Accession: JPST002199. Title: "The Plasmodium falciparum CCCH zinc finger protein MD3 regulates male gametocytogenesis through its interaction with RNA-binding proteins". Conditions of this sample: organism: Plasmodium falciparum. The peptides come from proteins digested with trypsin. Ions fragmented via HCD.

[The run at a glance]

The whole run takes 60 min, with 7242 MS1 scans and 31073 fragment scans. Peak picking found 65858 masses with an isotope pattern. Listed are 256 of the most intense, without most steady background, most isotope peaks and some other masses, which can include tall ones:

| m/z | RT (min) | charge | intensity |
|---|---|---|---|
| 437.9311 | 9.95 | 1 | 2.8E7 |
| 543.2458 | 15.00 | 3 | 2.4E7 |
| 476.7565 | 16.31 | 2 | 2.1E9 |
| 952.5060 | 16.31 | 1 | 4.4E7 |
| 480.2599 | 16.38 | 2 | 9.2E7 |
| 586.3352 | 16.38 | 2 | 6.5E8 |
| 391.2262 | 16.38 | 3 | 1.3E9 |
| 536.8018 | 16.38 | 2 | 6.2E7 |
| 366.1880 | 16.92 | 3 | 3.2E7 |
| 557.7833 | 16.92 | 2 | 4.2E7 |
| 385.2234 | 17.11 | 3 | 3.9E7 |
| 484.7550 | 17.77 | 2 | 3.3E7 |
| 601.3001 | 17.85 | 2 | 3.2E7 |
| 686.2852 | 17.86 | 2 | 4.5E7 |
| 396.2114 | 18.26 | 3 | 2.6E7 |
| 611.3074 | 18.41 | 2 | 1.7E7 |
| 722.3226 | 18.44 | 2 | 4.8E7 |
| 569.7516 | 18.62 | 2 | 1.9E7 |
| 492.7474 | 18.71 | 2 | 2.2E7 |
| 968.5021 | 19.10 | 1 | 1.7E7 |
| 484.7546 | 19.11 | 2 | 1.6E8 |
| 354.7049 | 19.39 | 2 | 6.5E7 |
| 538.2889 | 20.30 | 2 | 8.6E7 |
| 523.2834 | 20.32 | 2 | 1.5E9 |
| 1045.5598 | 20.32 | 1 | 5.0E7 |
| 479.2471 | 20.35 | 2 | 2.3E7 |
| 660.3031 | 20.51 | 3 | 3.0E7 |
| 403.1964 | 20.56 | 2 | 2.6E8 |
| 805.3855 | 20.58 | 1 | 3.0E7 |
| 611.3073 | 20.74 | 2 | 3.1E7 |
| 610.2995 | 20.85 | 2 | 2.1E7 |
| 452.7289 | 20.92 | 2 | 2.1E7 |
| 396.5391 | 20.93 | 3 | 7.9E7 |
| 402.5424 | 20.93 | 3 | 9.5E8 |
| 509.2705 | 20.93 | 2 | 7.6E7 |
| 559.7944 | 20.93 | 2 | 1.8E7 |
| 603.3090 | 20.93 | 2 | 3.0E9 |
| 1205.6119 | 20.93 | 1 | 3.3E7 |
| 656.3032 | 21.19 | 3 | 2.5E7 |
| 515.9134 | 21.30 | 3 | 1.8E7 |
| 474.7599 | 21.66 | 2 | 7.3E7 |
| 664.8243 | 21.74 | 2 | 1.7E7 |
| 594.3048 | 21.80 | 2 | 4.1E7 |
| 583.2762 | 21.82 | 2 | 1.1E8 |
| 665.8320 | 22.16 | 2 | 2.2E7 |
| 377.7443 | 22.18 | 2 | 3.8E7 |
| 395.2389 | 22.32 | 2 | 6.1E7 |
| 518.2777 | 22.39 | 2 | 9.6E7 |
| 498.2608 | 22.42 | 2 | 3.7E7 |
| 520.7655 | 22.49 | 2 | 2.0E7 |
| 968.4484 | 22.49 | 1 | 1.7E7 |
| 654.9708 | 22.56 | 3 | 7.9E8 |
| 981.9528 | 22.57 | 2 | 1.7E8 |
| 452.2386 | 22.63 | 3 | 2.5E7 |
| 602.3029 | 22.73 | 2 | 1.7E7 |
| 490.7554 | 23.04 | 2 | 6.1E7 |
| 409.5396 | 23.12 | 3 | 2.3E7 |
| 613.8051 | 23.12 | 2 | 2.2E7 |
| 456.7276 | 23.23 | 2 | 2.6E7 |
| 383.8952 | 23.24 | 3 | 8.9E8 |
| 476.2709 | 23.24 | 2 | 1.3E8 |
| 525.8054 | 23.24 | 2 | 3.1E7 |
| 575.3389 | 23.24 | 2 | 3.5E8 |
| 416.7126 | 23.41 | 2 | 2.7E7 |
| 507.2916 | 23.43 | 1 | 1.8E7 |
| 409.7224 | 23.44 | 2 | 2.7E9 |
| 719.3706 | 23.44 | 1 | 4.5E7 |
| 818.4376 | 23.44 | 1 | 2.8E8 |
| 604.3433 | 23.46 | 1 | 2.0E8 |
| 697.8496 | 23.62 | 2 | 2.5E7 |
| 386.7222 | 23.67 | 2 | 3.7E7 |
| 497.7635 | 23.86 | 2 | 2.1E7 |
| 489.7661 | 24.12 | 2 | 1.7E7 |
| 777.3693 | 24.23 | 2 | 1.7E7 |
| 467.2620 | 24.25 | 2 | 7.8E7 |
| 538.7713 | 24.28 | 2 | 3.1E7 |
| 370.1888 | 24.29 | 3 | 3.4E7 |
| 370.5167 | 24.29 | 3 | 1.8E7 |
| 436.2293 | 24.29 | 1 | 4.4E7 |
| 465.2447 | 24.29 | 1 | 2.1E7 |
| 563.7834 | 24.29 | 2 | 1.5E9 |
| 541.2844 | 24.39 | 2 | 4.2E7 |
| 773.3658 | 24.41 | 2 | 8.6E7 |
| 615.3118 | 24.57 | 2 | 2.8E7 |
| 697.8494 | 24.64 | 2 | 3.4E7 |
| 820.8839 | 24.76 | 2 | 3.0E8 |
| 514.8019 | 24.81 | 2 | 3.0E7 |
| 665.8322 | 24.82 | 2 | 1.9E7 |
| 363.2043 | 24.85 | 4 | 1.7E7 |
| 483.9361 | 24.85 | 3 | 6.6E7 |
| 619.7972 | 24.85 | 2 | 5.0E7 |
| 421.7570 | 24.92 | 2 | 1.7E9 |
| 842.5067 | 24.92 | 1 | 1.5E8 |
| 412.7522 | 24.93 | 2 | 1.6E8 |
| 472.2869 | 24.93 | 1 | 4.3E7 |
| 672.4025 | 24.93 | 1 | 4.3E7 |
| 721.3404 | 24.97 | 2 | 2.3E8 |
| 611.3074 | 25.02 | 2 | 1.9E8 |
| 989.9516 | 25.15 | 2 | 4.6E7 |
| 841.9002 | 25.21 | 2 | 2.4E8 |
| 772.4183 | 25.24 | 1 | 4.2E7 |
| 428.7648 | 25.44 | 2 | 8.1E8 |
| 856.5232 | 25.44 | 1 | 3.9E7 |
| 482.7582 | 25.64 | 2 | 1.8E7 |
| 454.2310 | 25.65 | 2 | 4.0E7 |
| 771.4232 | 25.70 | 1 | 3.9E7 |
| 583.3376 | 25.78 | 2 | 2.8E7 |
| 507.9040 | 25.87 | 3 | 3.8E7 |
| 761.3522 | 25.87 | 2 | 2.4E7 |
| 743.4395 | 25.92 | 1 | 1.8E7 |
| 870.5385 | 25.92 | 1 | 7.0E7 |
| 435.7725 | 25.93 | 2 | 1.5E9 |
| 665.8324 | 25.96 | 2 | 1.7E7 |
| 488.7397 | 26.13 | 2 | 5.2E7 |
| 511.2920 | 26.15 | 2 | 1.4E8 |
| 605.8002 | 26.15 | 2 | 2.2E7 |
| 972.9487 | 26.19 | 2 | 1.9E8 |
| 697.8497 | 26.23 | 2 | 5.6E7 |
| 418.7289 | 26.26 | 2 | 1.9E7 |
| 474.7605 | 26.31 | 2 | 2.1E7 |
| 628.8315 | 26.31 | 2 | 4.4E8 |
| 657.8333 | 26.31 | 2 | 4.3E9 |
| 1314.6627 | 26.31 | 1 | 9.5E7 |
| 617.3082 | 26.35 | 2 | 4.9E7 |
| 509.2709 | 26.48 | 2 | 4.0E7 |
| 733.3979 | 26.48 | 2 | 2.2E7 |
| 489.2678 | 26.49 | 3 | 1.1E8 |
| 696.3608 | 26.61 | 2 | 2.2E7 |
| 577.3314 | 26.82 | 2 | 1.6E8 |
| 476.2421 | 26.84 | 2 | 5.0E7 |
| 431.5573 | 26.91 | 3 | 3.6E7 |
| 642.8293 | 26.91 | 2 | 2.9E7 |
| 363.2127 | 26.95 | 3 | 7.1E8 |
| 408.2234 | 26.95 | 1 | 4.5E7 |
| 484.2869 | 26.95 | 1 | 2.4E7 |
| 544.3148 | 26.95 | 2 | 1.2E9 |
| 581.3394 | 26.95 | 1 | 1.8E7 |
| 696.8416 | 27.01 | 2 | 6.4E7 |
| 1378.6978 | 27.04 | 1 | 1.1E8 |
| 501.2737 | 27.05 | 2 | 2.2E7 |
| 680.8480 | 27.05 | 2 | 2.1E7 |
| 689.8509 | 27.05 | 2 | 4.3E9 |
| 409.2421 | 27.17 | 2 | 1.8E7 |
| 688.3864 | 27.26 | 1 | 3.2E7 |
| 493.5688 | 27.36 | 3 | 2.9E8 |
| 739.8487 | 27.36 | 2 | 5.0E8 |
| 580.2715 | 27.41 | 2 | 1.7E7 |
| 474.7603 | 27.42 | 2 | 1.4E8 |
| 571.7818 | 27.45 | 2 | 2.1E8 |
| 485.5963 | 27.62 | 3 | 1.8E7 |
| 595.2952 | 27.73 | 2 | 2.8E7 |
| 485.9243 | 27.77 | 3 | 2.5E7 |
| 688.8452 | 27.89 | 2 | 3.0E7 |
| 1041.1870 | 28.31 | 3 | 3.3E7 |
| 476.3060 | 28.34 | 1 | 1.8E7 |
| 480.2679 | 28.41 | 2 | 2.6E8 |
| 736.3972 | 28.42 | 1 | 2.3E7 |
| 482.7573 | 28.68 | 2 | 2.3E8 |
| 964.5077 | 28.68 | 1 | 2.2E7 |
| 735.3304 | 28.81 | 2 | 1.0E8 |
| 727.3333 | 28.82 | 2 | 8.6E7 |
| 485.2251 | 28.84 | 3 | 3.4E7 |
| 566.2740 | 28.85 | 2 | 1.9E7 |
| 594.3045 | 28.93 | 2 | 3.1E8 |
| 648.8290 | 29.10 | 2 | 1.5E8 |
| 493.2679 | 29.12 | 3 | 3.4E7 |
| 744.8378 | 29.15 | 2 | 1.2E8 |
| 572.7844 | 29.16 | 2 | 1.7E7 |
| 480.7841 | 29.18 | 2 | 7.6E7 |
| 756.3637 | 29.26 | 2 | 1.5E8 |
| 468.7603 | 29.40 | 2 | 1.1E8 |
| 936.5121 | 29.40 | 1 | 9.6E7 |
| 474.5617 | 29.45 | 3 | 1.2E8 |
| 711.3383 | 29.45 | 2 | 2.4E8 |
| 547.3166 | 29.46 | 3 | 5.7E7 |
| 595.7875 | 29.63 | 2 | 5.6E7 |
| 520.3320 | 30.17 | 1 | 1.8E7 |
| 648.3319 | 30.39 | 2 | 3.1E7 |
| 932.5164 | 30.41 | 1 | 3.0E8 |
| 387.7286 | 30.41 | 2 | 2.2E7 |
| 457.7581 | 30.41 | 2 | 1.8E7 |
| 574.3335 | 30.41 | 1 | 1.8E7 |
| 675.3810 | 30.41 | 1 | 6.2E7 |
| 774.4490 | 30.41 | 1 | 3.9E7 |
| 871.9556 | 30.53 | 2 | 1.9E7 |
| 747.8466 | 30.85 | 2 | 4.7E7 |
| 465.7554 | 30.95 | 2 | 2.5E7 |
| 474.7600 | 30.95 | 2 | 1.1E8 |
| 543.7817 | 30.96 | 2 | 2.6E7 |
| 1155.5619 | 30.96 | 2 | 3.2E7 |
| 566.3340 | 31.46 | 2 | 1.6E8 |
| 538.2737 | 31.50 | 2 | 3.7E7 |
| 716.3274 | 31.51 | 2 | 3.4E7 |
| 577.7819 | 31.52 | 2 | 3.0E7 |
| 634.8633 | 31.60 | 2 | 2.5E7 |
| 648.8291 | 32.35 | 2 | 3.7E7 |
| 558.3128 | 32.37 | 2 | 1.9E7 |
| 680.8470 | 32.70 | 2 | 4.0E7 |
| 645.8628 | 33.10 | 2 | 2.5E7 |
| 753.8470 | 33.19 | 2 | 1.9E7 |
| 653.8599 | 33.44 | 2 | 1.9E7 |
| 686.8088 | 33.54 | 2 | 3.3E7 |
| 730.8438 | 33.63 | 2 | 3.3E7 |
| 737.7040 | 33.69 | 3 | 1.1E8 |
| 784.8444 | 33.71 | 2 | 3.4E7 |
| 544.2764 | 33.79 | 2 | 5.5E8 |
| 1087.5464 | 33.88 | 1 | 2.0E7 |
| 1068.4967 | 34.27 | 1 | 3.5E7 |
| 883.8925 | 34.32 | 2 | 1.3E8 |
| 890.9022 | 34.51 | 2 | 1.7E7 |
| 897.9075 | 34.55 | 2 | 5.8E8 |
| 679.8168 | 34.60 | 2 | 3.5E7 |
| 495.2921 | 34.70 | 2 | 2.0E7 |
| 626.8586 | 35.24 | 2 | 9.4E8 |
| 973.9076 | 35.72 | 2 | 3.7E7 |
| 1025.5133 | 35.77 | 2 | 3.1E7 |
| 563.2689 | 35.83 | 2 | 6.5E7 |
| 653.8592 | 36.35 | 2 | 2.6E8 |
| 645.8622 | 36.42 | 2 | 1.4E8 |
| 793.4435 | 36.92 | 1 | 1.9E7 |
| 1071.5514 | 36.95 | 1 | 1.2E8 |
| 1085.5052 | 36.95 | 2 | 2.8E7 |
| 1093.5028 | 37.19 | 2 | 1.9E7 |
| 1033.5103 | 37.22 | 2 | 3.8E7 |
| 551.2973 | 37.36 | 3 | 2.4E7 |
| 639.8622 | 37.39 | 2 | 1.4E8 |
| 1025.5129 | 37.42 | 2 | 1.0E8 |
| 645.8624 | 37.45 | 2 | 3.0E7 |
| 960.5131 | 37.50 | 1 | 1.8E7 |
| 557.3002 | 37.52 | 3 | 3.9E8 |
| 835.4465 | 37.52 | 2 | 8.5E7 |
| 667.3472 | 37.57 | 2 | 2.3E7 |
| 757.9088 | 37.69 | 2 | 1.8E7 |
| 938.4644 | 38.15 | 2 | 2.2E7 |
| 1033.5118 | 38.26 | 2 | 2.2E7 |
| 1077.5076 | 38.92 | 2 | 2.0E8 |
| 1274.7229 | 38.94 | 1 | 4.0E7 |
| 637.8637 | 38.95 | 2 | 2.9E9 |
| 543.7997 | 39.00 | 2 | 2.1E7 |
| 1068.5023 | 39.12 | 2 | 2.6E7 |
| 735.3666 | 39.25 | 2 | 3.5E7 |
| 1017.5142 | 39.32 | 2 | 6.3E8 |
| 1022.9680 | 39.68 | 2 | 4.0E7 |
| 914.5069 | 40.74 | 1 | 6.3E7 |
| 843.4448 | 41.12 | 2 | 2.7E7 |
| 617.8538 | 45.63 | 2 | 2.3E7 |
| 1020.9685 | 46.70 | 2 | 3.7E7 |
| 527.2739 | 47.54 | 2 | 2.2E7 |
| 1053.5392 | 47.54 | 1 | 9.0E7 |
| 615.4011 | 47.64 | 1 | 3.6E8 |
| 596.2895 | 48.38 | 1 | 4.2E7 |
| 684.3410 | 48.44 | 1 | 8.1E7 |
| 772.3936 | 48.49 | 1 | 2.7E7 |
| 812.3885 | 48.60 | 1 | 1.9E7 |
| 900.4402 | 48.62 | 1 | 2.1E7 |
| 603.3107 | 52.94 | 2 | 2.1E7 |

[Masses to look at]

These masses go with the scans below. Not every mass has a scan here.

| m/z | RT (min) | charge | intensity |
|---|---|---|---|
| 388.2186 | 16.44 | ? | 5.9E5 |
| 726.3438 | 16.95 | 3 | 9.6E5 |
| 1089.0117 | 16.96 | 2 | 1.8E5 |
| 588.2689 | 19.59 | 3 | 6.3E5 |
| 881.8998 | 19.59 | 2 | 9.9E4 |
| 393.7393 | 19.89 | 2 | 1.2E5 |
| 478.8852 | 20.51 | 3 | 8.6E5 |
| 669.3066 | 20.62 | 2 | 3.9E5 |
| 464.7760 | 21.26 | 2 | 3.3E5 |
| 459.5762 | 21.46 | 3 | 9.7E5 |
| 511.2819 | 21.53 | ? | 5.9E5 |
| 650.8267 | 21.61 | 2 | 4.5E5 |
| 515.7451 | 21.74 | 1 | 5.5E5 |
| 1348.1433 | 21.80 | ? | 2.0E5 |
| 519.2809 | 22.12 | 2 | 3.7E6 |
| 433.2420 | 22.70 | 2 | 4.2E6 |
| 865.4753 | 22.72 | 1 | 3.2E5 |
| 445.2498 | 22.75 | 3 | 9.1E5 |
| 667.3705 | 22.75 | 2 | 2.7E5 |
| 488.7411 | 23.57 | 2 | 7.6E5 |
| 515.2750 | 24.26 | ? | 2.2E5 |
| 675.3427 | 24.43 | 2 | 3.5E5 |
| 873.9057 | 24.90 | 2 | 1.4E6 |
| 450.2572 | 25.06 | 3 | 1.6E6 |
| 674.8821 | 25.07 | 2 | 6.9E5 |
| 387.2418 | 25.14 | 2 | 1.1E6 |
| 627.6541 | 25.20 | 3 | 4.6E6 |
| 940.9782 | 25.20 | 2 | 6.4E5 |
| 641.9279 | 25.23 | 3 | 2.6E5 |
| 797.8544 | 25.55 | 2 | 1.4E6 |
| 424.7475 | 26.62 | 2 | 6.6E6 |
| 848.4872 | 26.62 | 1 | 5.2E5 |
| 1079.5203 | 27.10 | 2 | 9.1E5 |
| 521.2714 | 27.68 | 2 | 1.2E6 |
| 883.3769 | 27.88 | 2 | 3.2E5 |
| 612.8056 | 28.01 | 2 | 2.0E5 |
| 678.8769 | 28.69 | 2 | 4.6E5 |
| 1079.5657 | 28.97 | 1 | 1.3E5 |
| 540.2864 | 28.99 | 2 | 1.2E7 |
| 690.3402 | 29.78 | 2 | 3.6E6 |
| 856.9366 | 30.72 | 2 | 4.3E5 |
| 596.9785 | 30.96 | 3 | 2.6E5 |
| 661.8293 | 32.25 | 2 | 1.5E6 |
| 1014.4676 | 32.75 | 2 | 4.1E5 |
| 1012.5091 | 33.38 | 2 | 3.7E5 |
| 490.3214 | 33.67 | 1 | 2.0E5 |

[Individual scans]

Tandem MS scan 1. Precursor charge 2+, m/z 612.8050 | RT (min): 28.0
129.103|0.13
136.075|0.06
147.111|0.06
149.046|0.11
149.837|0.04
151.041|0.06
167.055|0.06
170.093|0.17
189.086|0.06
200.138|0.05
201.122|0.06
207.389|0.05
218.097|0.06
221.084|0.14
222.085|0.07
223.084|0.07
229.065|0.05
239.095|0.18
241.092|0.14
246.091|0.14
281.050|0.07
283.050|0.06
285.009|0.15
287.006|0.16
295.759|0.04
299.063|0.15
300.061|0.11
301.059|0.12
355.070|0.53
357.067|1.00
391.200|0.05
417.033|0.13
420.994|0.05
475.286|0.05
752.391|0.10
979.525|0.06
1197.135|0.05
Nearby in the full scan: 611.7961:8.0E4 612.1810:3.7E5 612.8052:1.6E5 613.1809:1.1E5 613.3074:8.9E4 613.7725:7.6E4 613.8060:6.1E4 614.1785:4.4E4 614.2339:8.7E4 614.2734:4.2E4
Marked peaks:
| m/z | ion |
|---|---|
| 147.11 | y1 |
| 475.29 | y4 |
| 752.39 | y6 |
| 979.53 | y8 |
| 246.09 | b2 |
| 129.10 | y1-H2O |
| 229.07 | b2-NH3 |
| 218.10 | a2 |
| 136.08 | immonium Y |
ID: NMNIYNITNK
Chance of being right: 90%
Competing matches: none

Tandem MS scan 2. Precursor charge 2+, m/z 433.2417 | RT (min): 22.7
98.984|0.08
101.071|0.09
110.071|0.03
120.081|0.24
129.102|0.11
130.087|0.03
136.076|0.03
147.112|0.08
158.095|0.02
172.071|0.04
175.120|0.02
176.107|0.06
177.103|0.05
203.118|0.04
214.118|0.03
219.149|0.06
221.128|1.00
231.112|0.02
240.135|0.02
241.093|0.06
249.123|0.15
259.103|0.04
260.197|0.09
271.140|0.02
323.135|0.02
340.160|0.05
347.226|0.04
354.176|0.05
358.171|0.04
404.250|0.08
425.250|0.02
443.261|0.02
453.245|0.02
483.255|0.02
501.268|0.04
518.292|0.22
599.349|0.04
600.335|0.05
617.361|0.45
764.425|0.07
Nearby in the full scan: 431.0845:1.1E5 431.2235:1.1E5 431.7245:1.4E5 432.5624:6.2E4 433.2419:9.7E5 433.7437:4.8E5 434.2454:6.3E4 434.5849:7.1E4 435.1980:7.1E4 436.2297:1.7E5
Marked peaks:
| m/z | ion |
|---|---|
| 147.11 | y1 |
| 260.20 | y2 |
| 347.23 | y3 |
| 404.25 | y4 |
| 518.29 | y5 |
| 617.36 | y6 |
| 764.43 | y7 |
| 249.12 | b2 |
| 129.10 | y1-H2O |
| 130.09 | y1-NH3 |
| 501.27 | y5-NH3 |
| 599.35 | y6-H2O |
| 600.34 | y6-NH3 |
| 231.11 | b2-H2O |
| 221.13 | a2 |
| 172.07 | int(NG) |
| 214.12 | int(VN) |
| 241.09 | int(NGS-H2O) |
| 259.10 | int(NGS) |
| 271.14 | int(VNG) |
| 358.17 | int(VNGS) |
| 120.08 | immonium F |
ID: TFVNGSLK
Chance of being right: 99%
Competing matches: none

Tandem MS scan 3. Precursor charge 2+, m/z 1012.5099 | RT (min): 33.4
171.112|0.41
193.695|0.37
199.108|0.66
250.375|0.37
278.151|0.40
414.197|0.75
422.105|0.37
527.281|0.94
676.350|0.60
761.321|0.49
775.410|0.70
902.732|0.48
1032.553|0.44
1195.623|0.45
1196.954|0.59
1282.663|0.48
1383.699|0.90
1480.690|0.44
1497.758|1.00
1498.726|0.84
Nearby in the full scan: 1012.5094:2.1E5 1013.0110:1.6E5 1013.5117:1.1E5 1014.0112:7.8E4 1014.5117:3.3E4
Marked peaks:
| m/z | ion |
|---|---|
| 278.15 | y2 |
| 676.35 | y6 |
| 775.41 | y7 |
| 1032.55 | y10 |
| 1195.62 | y11 |
| 1282.66 | y12 |
| 1383.70 | y13 |
| 1497.76 | y14 |
| 199.11 | b2 |
| 414.20 | b4 |
| 527.28 | b5 |
| 1480.69 | y14-NH3 |
| 171.11 | a2 |
ID: TPTNINTSYASVVNGNIMK
Chance of being right: 99%
Competing matches: none

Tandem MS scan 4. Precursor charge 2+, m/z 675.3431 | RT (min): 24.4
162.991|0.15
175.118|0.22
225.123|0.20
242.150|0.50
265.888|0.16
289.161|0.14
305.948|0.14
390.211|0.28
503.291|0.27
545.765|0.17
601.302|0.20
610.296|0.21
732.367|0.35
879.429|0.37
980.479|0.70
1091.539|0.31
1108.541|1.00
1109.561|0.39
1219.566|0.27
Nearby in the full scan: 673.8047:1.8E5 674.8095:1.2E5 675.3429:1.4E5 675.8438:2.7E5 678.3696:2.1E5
Marked peaks:
| m/z | ion |
|---|---|
| 175.12 | y1 |
| 289.16 | y2 |
| 390.21 | y3 |
| 503.29 | y4 |
| 879.43 | y7 |
| 980.48 | y8 |
| 1108.54 | y9 |
| 242.15 | b2 |
| 732.37 | b6 |
| 545.77 | y9-H2O++ |
| 1219.57 | y10-NH3 |
| 225.12 | b2-NH3 |
| 601.30 | b5-NH3 |
| 1109.56 | y9 isotope |
ID: LQQTFNDITNR
Chance of being right: 99%
Competing matches: none

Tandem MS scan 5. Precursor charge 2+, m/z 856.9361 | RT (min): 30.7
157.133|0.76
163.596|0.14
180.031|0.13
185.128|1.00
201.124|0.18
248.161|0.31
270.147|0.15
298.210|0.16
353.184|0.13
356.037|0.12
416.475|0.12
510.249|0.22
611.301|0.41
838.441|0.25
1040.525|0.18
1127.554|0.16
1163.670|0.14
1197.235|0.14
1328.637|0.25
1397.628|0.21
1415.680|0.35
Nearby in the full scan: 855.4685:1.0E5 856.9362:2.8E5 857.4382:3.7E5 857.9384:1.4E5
Marked peaks:
| m/z | ion |
|---|---|
| 248.16 | y2 |
| 510.25 | y4 |
| 611.30 | y5 |
| 838.44 | y7 |
| 1040.53 | y9 |
| 1127.55 | y10 |
| 1328.64 | y12 |
| 1415.68 | y13 |
| 185.13 | b2 |
| 298.21 | b3 |
| 1397.63 | y13-H2O |
| 157.13 | a2 |
| 201.12 | int(IS) |
ID: AIISSNSTTNLTFDTK
Chance of being right: 99%
Competing matches: none

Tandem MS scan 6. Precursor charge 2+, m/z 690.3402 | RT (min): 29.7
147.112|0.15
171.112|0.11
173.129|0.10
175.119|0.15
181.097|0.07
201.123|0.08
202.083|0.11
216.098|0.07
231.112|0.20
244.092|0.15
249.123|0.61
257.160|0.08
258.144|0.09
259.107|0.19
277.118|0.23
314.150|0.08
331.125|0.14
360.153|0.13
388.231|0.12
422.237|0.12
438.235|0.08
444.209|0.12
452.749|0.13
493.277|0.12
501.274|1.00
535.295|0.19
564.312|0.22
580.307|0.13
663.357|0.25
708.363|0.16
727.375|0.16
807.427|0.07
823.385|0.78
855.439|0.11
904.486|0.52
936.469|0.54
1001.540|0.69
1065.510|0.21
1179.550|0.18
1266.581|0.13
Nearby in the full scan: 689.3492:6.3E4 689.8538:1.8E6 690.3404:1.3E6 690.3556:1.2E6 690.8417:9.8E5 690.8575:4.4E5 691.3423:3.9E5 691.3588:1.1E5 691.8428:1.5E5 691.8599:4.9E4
Marked peaks:
| m/z | ion |
|---|---|
| 175.12 | y1 |
| 388.23 | y3 |
| 535.30 | y4 |
| 663.36 | y5 |
| 823.39 | y6 |
| 936.47 | y7 |
| 1065.51 | y8 |
| 1179.55 | y9 |
| 1266.58 | y10 |
| 201.12 | b2 |
| 444.21 | b4 |
| 257.16 | y2-NH3 |
| 173.13 | a2 |
| 331.13 | int(SNE) |
ID: LSNELC(cam)QFNVR
Chance of being right: 99%
Competing matches: none
Further peaks fit a co-eluting peptide: EFTPPVQAAYQK [z=2] - y1 147.11, b2 277.12, y3 438.24, y5 580.31, y6 708.36, y7 807.43, y8 904.49, y9 1001.54

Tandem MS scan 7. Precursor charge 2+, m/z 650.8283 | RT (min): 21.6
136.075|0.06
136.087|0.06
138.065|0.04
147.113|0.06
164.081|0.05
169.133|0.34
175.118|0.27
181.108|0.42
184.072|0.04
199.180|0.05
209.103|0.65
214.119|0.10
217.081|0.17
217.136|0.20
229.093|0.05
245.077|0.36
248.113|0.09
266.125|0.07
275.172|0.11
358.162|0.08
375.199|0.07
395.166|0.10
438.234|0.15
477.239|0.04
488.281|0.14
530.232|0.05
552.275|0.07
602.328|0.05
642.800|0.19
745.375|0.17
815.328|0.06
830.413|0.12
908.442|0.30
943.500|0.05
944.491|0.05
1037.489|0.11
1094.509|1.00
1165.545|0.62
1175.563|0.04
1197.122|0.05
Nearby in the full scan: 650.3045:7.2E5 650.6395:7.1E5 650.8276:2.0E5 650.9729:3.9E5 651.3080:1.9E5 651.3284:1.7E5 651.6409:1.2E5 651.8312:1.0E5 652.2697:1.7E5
Marked peaks:
| m/z | ion |
|---|---|
| 147.11 | y1 |
| 375.20 | y3 |
| 488.28 | y4 |
| 602.33 | y5 |
| 830.41 | y7 |
| 943.50 | y8 |
| 245.08 | b2 |
| 358.16 | b3 |
| 908.44 | b8-H2O |
| 217.08 | a2 |
| 944.49 | y8 isotope |
ID: DEIINNNLNNK
Chance of being right: 99%
Competing matches: none

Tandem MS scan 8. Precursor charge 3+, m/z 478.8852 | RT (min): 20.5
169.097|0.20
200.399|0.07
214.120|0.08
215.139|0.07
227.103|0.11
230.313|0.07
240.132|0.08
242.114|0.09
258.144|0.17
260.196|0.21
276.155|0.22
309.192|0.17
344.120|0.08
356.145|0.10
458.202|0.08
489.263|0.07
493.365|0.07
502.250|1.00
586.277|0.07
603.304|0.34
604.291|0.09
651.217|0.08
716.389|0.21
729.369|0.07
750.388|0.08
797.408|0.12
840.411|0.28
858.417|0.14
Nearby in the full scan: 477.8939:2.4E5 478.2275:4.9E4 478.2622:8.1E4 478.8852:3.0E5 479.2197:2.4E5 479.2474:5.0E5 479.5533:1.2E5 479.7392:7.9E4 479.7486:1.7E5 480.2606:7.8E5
Marked peaks:
| m/z | ion |
|---|---|
| 260.20 | y2 |
| 489.26 | y4 |
| 603.30 | y5 |
| 750.39 | y6 |
| 227.10 | b4++ |
| 586.28 | y5-NH3 |
| 344.12 | int(NND) |
ID: NNSHMTFNNDIK
Chance of being right: 90%
Competing matches: none

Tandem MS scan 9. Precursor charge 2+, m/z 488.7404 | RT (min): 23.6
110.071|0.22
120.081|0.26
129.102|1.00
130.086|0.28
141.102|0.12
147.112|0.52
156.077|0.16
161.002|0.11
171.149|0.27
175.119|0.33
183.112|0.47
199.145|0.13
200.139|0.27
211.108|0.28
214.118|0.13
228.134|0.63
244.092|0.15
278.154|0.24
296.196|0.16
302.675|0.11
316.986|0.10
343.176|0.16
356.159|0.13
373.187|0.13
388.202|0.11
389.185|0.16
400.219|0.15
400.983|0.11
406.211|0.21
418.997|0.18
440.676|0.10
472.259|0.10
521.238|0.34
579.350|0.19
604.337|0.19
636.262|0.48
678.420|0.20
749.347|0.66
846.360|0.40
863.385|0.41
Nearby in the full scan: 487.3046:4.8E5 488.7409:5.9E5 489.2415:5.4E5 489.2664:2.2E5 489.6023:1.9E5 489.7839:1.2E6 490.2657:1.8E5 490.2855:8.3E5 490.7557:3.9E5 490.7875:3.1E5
Marked peaks:
| m/z | ion |
|---|---|
| 147.11 | y1 |
| 278.15 | y2 |
| 406.21 | y3 |
| 521.24 | y4 |
| 636.26 | y5 |
| 749.35 | y6 |
| 863.39 | y7 |
| 228.13 | b2 |
| 129.10 | y1-H2O |
| 130.09 | y1-NH3 |
| 388.20 | y3-H2O |
| 389.19 | y3-NH3 |
| 846.36 | y7-NH3 |
| 211.11 | b2-NH3 |
| 200.14 | a2 |
| 244.09 | int(DQ) |
ID: LNLDDQMK
Chance of being right: 99%
Competing matches: none

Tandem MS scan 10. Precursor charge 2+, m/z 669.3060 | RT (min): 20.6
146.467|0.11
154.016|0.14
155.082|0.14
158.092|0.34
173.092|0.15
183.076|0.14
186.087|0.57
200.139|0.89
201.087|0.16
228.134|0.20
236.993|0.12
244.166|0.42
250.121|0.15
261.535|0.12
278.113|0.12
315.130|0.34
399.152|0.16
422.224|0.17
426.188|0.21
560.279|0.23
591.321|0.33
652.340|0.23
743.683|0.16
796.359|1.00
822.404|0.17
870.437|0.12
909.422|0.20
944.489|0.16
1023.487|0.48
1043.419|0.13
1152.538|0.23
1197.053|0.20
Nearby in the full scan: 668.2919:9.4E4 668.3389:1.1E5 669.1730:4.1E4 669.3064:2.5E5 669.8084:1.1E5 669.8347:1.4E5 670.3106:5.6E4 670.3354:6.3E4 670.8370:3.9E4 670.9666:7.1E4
Marked peaks:
| m/z | ion |
|---|---|
| 796.36 | y7 |
| 1023.49 | y9 |
| 1152.54 | y10 |
| 186.09 | b2 |
| 315.13 | b3 |
| 158.09 | a2 |
ID: NAENIGNSESFR
Chance of being right: 90%
Competing matches: none

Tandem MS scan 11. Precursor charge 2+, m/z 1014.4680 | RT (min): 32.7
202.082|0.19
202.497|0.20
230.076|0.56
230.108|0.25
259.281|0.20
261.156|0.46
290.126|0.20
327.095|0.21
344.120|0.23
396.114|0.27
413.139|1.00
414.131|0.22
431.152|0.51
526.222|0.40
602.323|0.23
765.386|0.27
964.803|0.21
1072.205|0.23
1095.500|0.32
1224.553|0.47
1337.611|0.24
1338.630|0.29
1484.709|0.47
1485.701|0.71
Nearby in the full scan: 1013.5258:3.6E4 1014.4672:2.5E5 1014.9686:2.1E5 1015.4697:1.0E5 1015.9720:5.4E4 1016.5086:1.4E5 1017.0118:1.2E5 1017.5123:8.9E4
Marked peaks:
| m/z | ion |
|---|---|
| 261.16 | y2 |
| 602.32 | y5 |
| 765.39 | y6 |
| 1095.50 | y9 |
| 1224.55 | y10 |
| 1337.61 | y11 |
| 1484.71 | y12 |
| 230.08 | b2 |
| 344.12 | b3 |
| 431.15 | b4 |
| 327.10 | b3-NH3 |
| 413.14 | b4-H2O |
| 414.13 | b4-NH3 |
| 526.22 | b5-H2O |
| 202.08 | a2 |
| 1338.63 | y11 isotope |
| 1485.70 | y12 isotope |
ID: DNNSIFLETDNYNNLNK
Chance of being right: 99%
Competing matches: none

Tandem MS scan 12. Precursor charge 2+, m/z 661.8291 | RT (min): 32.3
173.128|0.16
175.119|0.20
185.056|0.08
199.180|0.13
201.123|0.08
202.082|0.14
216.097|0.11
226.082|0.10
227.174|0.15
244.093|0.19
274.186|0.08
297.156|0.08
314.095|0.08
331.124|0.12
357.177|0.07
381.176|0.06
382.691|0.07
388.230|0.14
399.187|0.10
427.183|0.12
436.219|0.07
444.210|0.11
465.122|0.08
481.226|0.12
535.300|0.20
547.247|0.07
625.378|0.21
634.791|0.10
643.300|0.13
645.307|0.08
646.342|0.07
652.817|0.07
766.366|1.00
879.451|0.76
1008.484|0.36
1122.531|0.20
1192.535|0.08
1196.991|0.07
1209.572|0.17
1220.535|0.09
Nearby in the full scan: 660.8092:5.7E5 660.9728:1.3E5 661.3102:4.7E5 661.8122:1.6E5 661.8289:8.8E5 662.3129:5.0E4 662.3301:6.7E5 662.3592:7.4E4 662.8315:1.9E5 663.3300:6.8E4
Against scan 6, the neutral mass is about 57.02 Da lighter. Shared peaks include that scan's b2, b4, y1, y3 and y4. Shifted by that mass: that scan's y6 to 766.37, y7 to 879.45, y8 to 1008.48, y9 to 1122.53, y10 to 1209.57.
Marked peaks:
| m/z | ion |
|---|---|
| 175.12 | y1 |
| 274.19 | y2 |
| 388.23 | y3 |
| 535.30 | y4 |
| 766.37 | y6 |
| 879.45 | y7 |
| 1008.48 | y8 |
| 1122.53 | y9 |
| 1209.57 | y10 |
| 201.12 | b2 |
| 444.21 | b4 |
| 1192.54 | y10-NH3 |
| 297.16 | b3-H2O |
| 427.18 | b4-NH3 |
| 173.13 | a2 |
| 652.82 | precursor-H2O++ |
| 202.08 | int(SN) |
| 216.10 | int(NE-CO) |
| 226.08 | int(NE-H2O) |
| 244.09 | int(NE) |
| 331.12 | int(SNE) |
| 357.18 | int(NEL) |
ID: LSNELCQFNVR
Chance of being right: 99%
Competing matches: none

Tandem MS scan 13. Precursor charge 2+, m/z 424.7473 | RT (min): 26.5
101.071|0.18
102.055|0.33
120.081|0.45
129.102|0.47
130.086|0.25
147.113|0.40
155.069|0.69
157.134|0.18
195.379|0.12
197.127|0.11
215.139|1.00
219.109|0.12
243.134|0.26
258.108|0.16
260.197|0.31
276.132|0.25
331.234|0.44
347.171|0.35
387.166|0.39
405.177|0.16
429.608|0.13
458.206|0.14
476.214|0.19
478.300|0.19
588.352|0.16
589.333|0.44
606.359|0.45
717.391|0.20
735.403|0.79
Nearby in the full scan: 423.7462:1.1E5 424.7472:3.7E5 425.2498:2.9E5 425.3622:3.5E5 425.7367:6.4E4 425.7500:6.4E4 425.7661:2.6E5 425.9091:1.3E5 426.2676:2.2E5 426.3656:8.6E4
Marked peaks:
| m/z | ion |
|---|---|
| 147.11 | y1 |
| 260.20 | y2 |
| 331.23 | y3 |
| 478.30 | y4 |
| 606.36 | y5 |
| 735.40 | y6 |
| 243.13 | b2 |
| 129.10 | y1-H2O |
| 130.09 | y1-NH3 |
| 589.33 | y5-NH3 |
| 717.39 | y6-H2O |
| 215.14 | a2 |
| 219.11 | int(FA) |
| 258.11 | int(EQ) |
| 276.13 | int(QF) |
| 347.17 | int(QFA) |
| 387.17 | int(EQF-H2O) |
| 405.18 | int(EQF) |
| 476.21 | int(EQFA) |
| 101.07 | immonium Q |
| 102.06 | immonium E |
| 120.08 | immonium F |
ID: IEQFALK
Chance of being right: 99%
Competing matches: none

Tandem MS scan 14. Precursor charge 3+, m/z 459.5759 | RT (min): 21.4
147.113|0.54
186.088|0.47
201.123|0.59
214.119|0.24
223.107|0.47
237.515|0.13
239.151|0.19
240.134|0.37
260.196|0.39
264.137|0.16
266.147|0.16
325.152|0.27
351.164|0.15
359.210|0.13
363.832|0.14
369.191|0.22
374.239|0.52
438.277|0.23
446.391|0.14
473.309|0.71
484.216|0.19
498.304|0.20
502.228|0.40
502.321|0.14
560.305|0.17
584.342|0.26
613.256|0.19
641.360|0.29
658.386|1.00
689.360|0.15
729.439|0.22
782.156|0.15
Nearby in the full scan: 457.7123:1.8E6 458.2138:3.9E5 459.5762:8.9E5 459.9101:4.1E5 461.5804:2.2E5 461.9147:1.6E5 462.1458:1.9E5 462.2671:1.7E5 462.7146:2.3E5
Marked peaks:
| m/z | ion |
|---|---|
| 147.11 | y1 |
| 260.20 | y2 |
| 374.24 | y3 |
| 473.31 | y4 |
| 658.39 | y6 |
| 584.34 | y5-NH3 |
| 641.36 | y6-NH3 |
| 239.15 | b2-H2O |
| 240.13 | b2-NH3 |
| 351.16 | b6-H2O++ |
| 186.09 | int(GQ) |
| 214.12 | int(VN) |
ID: QKFDEAGQVNLK
Chance of being right: 99%
Competing matches: none

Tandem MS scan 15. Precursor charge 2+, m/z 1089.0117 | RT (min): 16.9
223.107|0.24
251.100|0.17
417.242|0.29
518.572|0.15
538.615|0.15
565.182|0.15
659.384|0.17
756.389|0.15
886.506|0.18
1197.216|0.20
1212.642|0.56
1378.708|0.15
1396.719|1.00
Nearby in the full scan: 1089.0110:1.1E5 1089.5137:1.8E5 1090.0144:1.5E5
Marked peaks:
| m/z | ion |
|---|---|
| 417.24 | y4 |
| 659.38 | y6 |
| 886.51 | y8 |
| 1212.64 | y11 |
| 1396.72 | y13 |
| 251.10 | b2 |
| 1378.71 | y13-H2O |
| 223.11 | a2 |
ID: SYSTNNNPSPNDNLNKGNVK
Chance of being right: 90%
Competing matches: none

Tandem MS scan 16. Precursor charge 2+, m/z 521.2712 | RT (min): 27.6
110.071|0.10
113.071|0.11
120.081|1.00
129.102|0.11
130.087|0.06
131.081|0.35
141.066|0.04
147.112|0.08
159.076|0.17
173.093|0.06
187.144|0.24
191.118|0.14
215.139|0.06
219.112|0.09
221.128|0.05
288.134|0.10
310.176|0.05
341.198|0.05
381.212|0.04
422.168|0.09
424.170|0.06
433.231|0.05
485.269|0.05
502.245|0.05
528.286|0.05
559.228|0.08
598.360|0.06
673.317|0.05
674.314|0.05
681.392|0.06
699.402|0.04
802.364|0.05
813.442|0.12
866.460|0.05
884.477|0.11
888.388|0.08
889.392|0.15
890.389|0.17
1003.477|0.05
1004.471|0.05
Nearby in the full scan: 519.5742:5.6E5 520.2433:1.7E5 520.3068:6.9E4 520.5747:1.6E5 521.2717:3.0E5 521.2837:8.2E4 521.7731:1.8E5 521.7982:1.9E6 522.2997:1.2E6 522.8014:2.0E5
Marked peaks:
| m/z | ion |
|---|---|
| 147.11 | y1 |
| 310.18 | y2 |
| 381.21 | y3 |
| 528.29 | y4 |
| 159.08 | b2 |
| 129.10 | y1-H2O |
| 130.09 | y1-NH3 |
| 141.07 | b2-H2O |
| 131.08 | a2 |
| 191.12 | int(FA-CO) |
| 219.11 | int(FA) |
| 120.08 | immonium F |
ID: SAQNLFAYK
Chance of being right: 99%
Competing matches: none

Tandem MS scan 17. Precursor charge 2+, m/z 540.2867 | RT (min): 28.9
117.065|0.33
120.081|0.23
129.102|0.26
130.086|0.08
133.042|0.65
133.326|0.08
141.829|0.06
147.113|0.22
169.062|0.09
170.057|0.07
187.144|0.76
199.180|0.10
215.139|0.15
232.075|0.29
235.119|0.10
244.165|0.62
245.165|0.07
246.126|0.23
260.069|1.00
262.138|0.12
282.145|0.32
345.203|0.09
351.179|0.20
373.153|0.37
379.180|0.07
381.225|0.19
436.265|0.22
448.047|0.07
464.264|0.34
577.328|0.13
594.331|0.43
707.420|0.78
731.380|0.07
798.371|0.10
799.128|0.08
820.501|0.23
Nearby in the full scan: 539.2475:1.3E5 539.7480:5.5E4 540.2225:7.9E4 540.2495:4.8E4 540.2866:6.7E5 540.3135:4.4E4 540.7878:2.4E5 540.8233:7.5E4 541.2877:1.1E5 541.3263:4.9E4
Marked peaks:
| m/z | ion |
|---|---|
| 147.11 | y1 |
| 244.17 | y2 |
| 381.23 | y3 |
| 594.33 | y5 |
| 707.42 | y6 |
| 820.50 | y7 |
| 260.07 | b2 |
| 373.15 | b3 |
| 129.10 | y1-H2O |
| 130.09 | y1-NH3 |
| 232.08 | a2 |
| 235.12 | int(HP) |
| 351.18 | int(NVH) |
| 464.26 | int(LNVH) |
| 133.04 | immonium C(cam) |
| 245.17 | y2 isotope |
ID: (ac)-GC(cam)ILNVHPK
Chance of being right: 99%
Competing matches: none

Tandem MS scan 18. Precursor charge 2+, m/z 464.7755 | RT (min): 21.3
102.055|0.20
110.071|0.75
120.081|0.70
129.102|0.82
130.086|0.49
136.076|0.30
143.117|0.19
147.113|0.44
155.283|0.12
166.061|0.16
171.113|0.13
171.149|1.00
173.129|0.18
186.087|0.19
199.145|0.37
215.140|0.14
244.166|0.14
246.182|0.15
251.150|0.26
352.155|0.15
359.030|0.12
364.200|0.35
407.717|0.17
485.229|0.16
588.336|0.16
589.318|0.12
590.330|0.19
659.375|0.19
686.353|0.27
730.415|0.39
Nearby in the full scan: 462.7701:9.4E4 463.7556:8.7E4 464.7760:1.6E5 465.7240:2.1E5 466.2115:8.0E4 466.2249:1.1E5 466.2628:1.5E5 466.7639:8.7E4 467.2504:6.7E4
Marked peaks:
| m/z | ion |
|---|---|
| 147.11 | y1 |
| 246.18 | y2 |
| 588.34 | y6 |
| 659.38 | y7 |
| 730.42 | y8 |
| 199.15 | b2 |
| 129.10 | y1-H2O |
| 130.09 | y1-NH3 |
| 171.15 | a2 |
ID: VVAAVGDAVK
Chance of being right: 95%
Competing matches: none

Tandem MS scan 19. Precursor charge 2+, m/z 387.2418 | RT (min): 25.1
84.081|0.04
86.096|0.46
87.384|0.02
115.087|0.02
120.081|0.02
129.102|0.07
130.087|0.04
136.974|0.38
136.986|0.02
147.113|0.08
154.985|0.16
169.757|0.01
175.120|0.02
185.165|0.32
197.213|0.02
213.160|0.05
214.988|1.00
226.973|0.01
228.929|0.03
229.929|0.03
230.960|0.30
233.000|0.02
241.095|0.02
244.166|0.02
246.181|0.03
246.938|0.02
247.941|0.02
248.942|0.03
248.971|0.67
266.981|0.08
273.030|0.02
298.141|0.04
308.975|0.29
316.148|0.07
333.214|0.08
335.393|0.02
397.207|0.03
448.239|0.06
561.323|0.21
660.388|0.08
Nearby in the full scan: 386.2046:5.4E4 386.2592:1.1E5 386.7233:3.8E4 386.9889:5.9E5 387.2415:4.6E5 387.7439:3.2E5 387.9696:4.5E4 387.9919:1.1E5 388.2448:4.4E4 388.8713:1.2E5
Marked peaks:
| m/z | ion |
|---|---|
| 147.11 | y1 |
| 246.18 | y2 |
| 333.21 | y3 |
| 448.24 | y4 |
| 561.32 | y5 |
| 660.39 | y6 |
| 213.16 | b2 |
| 129.10 | y1-H2O |
| 130.09 | y1-NH3 |
| 185.17 | a2 |
| 298.14 | int(LDS-H2O) |
| 316.15 | int(LDS) |
| 84.08 | immonium K-NH3 |
| 86.10 | immonium L/I |
ID: LVLDSVK
Chance of being right: 95%
Competing matches: none

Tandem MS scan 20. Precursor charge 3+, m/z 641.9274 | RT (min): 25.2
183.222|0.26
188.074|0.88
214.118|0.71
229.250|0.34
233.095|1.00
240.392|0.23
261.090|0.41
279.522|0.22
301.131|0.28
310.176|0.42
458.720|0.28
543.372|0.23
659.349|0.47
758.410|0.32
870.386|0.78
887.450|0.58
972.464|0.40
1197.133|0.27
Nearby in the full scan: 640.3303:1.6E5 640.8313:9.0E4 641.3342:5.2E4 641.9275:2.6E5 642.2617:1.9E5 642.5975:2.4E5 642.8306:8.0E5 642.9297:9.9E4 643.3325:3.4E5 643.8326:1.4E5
Marked peaks:
| m/z | ion |
|---|---|
| 310.18 | y2 |
| 870.39 | y7 |
| 261.09 | b2 |
| 233.10 | a2 |
ID: MEGGTYDYHPSNMMYK
Chance of being right: 60%
Competing matches: something unlisted 40%

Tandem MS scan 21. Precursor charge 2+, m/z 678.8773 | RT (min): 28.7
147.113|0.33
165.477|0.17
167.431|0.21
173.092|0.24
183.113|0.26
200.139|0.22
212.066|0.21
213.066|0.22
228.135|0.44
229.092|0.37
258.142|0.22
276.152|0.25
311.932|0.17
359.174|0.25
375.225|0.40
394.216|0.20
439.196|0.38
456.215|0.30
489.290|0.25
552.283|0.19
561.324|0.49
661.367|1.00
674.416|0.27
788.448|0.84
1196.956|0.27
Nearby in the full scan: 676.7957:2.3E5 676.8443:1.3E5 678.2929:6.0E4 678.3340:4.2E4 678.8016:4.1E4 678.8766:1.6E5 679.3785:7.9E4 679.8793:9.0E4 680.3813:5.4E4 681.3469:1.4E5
Marked peaks:
| m/z | ion |
|---|---|
| 147.11 | y1 |
| 276.15 | y2 |
| 375.23 | y3 |
| 561.32 | y5 |
| 674.42 | y6 |
| 788.45 | y7 |
| 228.14 | b2 |
| 456.22 | b4 |
| 258.14 | y2-H2O |
| 439.20 | b4-NH3 |
| 552.28 | b5-NH3 |
| 200.14 | a2 |
| 229.09 | int(NN) |
ID: INNNINISVVEK
Chance of being right: 99%
Competing matches: none

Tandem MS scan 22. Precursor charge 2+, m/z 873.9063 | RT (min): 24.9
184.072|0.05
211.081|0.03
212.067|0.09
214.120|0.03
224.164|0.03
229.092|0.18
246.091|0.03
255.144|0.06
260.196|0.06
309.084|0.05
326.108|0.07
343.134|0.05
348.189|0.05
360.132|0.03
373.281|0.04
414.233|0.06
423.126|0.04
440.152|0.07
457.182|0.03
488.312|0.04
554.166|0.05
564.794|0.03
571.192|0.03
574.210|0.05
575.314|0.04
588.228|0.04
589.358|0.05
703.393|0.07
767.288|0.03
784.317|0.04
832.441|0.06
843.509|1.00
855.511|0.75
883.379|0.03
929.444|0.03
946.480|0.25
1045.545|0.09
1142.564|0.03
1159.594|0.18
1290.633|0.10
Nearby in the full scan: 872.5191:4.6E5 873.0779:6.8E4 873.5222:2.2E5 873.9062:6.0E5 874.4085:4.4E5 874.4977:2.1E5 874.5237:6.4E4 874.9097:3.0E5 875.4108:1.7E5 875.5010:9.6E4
Marked peaks:
| m/z | ion |
|---|---|
| 260.20 | y2 |
| 373.28 | y3 |
| 488.31 | y4 |
| 589.36 | y5 |
| 703.39 | y6 |
| 832.44 | y7 |
| 946.48 | y8 |
| 1045.55 | y9 |
| 1159.59 | y10 |
| 1290.63 | y11 |
| 229.09 | b2 |
| 343.13 | b3 |
| 457.18 | b4 |
| 588.23 | b5 |
| 929.44 | y8-NH3 |
| 1142.56 | y10-NH3 |
| 211.08 | b2-H2O |
| 212.07 | b2-NH3 |
| 326.11 | b3-NH3 |
| 440.15 | b4-NH3 |
| 571.19 | b5-NH3 |
| 784.32 | b7-NH3 |
| 214.12 | int(NV) |
| 246.09 | int(NM) |
| 360.13 | int(NNM) |
ID: NNNNMNVNENTDIIK
Chance of being right: 99%
Competing matches: none

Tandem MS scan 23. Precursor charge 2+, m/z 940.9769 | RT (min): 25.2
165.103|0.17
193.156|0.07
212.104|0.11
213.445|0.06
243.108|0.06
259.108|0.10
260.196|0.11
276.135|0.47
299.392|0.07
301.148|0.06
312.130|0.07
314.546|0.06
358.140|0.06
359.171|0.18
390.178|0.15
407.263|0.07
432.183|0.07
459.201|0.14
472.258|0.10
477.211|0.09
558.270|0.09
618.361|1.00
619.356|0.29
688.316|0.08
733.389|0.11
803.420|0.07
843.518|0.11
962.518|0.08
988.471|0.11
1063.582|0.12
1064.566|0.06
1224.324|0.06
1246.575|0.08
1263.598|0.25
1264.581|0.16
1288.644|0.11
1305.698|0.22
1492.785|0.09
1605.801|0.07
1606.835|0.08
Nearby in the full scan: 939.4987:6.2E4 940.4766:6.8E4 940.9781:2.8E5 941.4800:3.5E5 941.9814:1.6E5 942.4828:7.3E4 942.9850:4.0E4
Marked peaks:
| m/z | ion |
|---|---|
| 260.20 | y2 |
| 407.26 | y3 |
| 618.36 | y5 |
| 733.39 | y6 |
| 962.52 | y8 |
| 1063.58 | y9 |
| 1305.70 | y11 |
| 803.42 | y14++ |
| 276.14 | b2 |
| 390.18 | b3 |
| 477.21 | b4 |
| 1263.60 | b11 |
| 1288.64 | y11-NH3 |
| 259.11 | b2-NH3 |
| 459.20 | b4-H2O |
| 558.27 | b5-H2O |
| 1246.58 | b11-NH3 |
| 212.10 | int(PN) |
| 243.11 | int(QN) |
| 301.15 | int(NSV) |
| 359.17 | int(PNF) |
| 472.26 | int(PNFL) |
| 619.36 | y5 isotope |
| 1264.58 | b11 isotope |
ID: FQNSVNQTTKDPNFLK
Chance of being right: 99%
Competing matches: none

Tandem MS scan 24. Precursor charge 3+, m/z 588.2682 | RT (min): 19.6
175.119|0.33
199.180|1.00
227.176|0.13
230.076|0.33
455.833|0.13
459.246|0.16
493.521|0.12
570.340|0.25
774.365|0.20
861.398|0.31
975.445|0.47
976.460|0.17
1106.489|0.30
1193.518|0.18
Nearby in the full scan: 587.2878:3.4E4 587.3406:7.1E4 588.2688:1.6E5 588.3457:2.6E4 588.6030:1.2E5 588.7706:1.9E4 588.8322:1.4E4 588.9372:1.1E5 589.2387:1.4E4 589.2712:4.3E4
Marked peaks:
| m/z | ion |
|---|---|
| 175.12 | y1 |
| 459.25 | y3 |
| 774.37 | y6 |
| 861.40 | y7 |
| 975.45 | y8 |
| 1106.49 | y9 |
| 1193.52 | y10 |
| 227.18 | b2 |
| 199.18 | a2 |
| 230.08 | int(ND) |
| 976.46 | y8 isotope |
ID: IINDNSMNSSNNHFR
Chance of being right: 99%
Competing matches: none

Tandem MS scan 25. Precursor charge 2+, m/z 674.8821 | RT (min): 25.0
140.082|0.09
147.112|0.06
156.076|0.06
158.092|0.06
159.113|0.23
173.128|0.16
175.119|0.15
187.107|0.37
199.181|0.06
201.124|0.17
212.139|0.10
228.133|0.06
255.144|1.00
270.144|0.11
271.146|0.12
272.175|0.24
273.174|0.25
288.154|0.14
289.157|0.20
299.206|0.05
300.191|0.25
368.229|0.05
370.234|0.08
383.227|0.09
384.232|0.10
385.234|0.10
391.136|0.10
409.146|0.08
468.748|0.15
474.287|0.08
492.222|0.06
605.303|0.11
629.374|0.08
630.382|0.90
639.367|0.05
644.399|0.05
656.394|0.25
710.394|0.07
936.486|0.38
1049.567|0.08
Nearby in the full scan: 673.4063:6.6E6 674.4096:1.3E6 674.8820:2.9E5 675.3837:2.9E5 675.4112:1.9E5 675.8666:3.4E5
Marked peaks:
| m/z | ion |
|---|---|
| 147.11 | y1 |
| 710.39 | y6 |
| 936.49 | y8 |
| 468.75 | y8++ |
| 1049.57 | y9 |
| 187.11 | b2 |
| 300.19 | b3 |
| 639.37 | b6 |
| 201.12 | y2-NH3 |
| 159.11 | a2 |
| 492.22 | int(PEQH) |
| 605.30 | int(PEQHL) |
ID: SVILPEQHLNAK
Chance of being right: 90%
Competing matches: none

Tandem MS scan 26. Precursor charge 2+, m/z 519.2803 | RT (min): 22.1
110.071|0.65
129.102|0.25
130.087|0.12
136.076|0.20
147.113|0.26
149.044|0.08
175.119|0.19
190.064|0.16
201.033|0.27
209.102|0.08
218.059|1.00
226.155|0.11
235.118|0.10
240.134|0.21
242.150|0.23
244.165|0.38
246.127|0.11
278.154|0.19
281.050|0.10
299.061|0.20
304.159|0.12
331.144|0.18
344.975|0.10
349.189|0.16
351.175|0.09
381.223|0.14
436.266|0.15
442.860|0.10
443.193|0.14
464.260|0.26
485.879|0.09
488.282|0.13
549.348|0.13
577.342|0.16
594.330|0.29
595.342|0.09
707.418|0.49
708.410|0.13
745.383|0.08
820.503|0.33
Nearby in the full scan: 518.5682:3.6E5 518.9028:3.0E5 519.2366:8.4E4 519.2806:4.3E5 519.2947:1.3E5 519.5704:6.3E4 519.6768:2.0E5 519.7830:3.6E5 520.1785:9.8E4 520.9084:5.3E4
Relative to scan 17, this peptide measures about 42.01 Da lighter. The peaks in common include scan 17's y1, y2, y3, y5, y6 and y7. Shifted by that mass: scan 17's b2 to 218.06, b3 to 331.14.
Marked peaks:
| m/z | ion |
|---|---|
| 147.11 | y1 |
| 244.17 | y2 |
| 381.22 | y3 |
| 594.33 | y5 |
| 707.42 | y6 |
| 820.50 | y7 |
| 218.06 | b2 |
| 331.14 | b3 |
| 129.10 | y1-H2O |
| 130.09 | y1-NH3 |
| 226.16 | y2-H2O |
| 190.06 | a2 |
| 235.12 | int(HP) |
| 351.18 | int(NVH) |
| 464.26 | int(LNVH) |
| 110.07 | immonium H |
| 595.34 | y5 isotope |
| 708.41 | y6 isotope |
ID: GC(cam)ILNVHPK
Chance of being right: 99%
Competing matches: none

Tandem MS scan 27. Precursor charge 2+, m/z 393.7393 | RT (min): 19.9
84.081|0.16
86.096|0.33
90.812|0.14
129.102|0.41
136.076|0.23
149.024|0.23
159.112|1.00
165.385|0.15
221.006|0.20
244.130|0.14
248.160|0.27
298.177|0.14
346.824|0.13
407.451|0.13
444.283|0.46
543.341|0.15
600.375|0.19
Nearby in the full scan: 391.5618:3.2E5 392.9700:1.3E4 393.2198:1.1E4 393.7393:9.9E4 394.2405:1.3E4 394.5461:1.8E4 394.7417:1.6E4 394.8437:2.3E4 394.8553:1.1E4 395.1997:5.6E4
Marked peaks:
| m/z | ion |
|---|---|
| 248.16 | y2 |
| 444.28 | y4 |
| 600.38 | y6 |
| 244.13 | b3 |
| 129.10 | y1-H2O |
| 159.11 | a2 |
| 298.18 | int(PVT) |
| 84.08 | immonium K-NH3 |
ID: SVGVPVTK
Chance of being right: 99%
Competing matches: none

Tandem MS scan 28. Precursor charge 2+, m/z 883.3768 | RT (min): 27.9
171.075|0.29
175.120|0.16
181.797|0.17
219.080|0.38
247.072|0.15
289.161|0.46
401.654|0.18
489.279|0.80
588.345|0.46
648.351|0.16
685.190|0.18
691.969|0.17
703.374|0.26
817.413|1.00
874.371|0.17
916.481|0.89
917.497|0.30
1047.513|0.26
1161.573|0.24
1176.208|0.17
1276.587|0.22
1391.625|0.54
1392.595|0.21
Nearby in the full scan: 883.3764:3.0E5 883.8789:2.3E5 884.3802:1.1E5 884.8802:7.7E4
Marked peaks:
| m/z | ion |
|---|---|
| 175.12 | y1 |
| 289.16 | y2 |
| 489.28 | y4 |
| 588.35 | y5 |
| 703.37 | y6 |
| 817.41 | y7 |
| 916.48 | y8 |
| 1047.51 | y9 |
| 1161.57 | y10 |
| 1276.59 | y11 |
| 1391.63 | y12 |
| 247.07 | b2 |
| 219.08 | a2 |
| 874.37 | precursor-H2O++ |
| 917.50 | y8 isotope |
ID: DMQDDNMVNDVSINR
Chance of being right: 99%
Competing matches: none

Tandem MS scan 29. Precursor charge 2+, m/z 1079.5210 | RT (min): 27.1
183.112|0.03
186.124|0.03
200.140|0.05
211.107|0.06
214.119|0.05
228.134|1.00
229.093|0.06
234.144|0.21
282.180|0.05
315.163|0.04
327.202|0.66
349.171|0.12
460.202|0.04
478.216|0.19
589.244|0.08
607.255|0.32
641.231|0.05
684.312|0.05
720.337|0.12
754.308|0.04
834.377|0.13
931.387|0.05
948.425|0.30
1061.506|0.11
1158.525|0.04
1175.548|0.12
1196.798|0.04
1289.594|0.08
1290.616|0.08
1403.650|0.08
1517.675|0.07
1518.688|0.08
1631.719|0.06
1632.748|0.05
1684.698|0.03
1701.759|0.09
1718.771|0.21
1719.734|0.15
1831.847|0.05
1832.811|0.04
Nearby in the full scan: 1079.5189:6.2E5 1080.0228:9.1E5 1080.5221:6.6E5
Marked peaks:
| m/z | ion |
|---|---|
| 234.14 | y2 |
| 349.17 | y3 |
| 478.22 | y4 |
| 607.26 | y5 |
| 720.34 | y6 |
| 834.38 | y7 |
| 948.43 | y8 |
| 1061.51 | y9 |
| 1175.55 | y10 |
| 1289.59 | y11 |
| 1403.65 | y12 |
| 1517.68 | y13 |
| 1631.72 | y14 |
| 1718.77 | y15 |
| 1831.85 | y16 |
| 228.13 | b2 |
| 327.20 | b3 |
| 460.20 | y4-H2O |
| 589.24 | y5-H2O |
| 931.39 | y8-NH3 |
| 1158.53 | y10-NH3 |
| 211.11 | b2-NH3 |
| 200.14 | a2 |
| 186.12 | int(NV-CO) |
| 214.12 | int(NV) |
| 229.09 | int(NN) |
| 315.16 | int(ISN) |
| 1290.62 | y11 isotope |
| 1518.69 | y13 isotope |
| 1632.75 | y14 isotope |
ID: INVISNNNNNINNIEEDSK
Chance of being right: 99%
Competing matches: none

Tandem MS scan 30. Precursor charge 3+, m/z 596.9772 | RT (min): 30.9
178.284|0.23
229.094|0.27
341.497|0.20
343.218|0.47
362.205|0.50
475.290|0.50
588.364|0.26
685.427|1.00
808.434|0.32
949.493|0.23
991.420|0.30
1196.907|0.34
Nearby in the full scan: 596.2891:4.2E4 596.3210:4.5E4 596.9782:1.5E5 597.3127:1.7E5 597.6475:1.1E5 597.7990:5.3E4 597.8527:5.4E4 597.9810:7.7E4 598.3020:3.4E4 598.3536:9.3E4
Marked peaks:
| m/z | ion |
|---|---|
| 362.21 | y4 |
| 475.29 | y5 |
| 685.43 | y7 |
| 343.22 | y7++ |
| 229.09 | b2 |
| 991.42 | b8 |
ID: NNNNNKYEIPIIGASK
Chance of being right: 90%
Competing matches: none

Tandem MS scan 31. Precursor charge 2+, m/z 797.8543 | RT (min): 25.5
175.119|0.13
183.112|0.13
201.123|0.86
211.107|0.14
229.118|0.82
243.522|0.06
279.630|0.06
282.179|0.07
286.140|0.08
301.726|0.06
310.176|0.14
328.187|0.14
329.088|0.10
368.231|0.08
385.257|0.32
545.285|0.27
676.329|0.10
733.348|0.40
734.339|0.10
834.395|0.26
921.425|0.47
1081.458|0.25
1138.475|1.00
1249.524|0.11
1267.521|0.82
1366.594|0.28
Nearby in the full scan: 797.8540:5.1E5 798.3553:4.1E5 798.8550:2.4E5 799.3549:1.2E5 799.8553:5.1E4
Marked peaks:
| m/z | ion |
|---|---|
| 175.12 | y1 |
| 385.26 | y3 |
| 545.29 | y4 |
| 676.33 | y5 |
| 733.35 | y6 |
| 834.40 | y7 |
| 921.43 | y8 |
| 1081.46 | y9 |
| 1138.48 | y10 |
| 1267.52 | y11 |
| 1366.59 | y12 |
| 229.12 | b2 |
| 328.19 | b3 |
| 368.23 | y3-NH3 |
| 1249.52 | y11-H2O |
| 211.11 | b2-H2O |
| 310.18 | b3-H2O |
| 201.12 | a2 |
| 286.14 | int(VEG) |
ID: EVVEGC(cam)STGMC(cam)PLR
Chance of being right: 99%
Competing matches: none

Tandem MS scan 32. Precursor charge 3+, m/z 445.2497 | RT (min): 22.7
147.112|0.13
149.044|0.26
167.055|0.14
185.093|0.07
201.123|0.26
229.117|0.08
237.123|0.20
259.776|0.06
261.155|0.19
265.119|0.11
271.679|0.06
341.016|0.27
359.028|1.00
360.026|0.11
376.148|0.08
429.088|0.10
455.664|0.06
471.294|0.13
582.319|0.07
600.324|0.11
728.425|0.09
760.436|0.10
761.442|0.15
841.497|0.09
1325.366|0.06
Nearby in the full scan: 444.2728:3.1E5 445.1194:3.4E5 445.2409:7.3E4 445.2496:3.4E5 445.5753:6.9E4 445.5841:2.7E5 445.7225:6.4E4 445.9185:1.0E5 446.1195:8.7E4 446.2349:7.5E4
Marked peaks:
| m/z | ion |
|---|---|
| 147.11 | y1 |
| 261.16 | y2 |
| 471.29 | y4 |
| 600.32 | y5 |
| 728.43 | y6 |
| 841.50 | y7 |
| 229.12 | b2 |
| 582.32 | y5-H2O |
| 201.12 | a2 |
ID: VETYLKEPINK
Chance of being right: 99%
Competing matches: none

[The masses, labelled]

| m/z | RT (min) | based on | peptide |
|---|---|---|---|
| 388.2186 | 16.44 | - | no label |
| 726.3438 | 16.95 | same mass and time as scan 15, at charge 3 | SYSTNNNPSPNDNLNKGNVK |
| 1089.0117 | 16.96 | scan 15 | SYSTNNNPSPNDNLNKGNVK |
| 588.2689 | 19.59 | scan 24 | IINDNSMNSSNNHFR |
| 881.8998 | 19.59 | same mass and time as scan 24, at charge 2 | IINDNSMNSSNNHFR |
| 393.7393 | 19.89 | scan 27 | SVGVPVTK |
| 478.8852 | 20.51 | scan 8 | NNSHMTFNNDIK |
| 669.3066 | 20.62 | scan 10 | NAENIGNSESFR |
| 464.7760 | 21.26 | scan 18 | VVAAVGDAVK |
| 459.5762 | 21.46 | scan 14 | QKFDEAGQVNLK |
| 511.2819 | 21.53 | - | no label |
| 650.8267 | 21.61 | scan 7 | DEIINNNLNNK |
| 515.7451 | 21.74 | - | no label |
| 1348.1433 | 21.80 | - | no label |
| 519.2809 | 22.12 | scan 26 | GC(cam)ILNVHPK |
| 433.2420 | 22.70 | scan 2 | TFVNGSLK |
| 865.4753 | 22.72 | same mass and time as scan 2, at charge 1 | TFVNGSLK |
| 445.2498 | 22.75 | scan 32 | VETYLKEPINK |
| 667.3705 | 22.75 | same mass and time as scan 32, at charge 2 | VETYLKEPINK |
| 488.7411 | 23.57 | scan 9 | LNLDDQMK |
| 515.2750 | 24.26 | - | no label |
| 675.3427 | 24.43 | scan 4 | LQQTFNDITNR |
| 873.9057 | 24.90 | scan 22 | NNNNMNVNENTDIIK |
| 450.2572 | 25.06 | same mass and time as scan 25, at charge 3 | SVILPEQHLNAK |
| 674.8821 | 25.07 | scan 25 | SVILPEQHLNAK |
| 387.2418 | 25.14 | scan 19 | LVLDSVK |
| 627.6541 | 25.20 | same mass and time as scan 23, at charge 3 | FQNSVNQTTKDPNFLK |
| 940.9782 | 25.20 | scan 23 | FQNSVNQTTKDPNFLK |
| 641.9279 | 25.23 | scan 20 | MEGGTYDYHPSNMMYK (uncertain) |
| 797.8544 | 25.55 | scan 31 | EVVEGC(cam)STGMC(cam)PLR |
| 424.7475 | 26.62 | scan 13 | IEQFALK |
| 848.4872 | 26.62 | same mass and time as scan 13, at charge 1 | IEQFALK |
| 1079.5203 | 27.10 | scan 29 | INVISNNNNNINNIEEDSK |
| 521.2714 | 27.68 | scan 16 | SAQNLFAYK |
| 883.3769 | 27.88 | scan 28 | DMQDDNMVNDVSINR |
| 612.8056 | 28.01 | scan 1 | NMNIYNITNK |
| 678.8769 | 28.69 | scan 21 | INNNINISVVEK |
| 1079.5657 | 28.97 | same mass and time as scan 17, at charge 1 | (ac)-GC(cam)ILNVHPK |
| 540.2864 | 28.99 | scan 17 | (ac)-GC(cam)ILNVHPK |
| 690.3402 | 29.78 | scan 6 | LSNELC(cam)QFNVR |
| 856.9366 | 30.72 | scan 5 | AIISSNSTTNLTFDTK |
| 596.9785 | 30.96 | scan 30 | NNNNNKYEIPIIGASK |
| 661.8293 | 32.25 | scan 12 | LSNELCQFNVR |
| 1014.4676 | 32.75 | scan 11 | DNNSIFLETDNYNNLNK |
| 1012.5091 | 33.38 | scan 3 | TPTNINTSYASVVNGNIMK |
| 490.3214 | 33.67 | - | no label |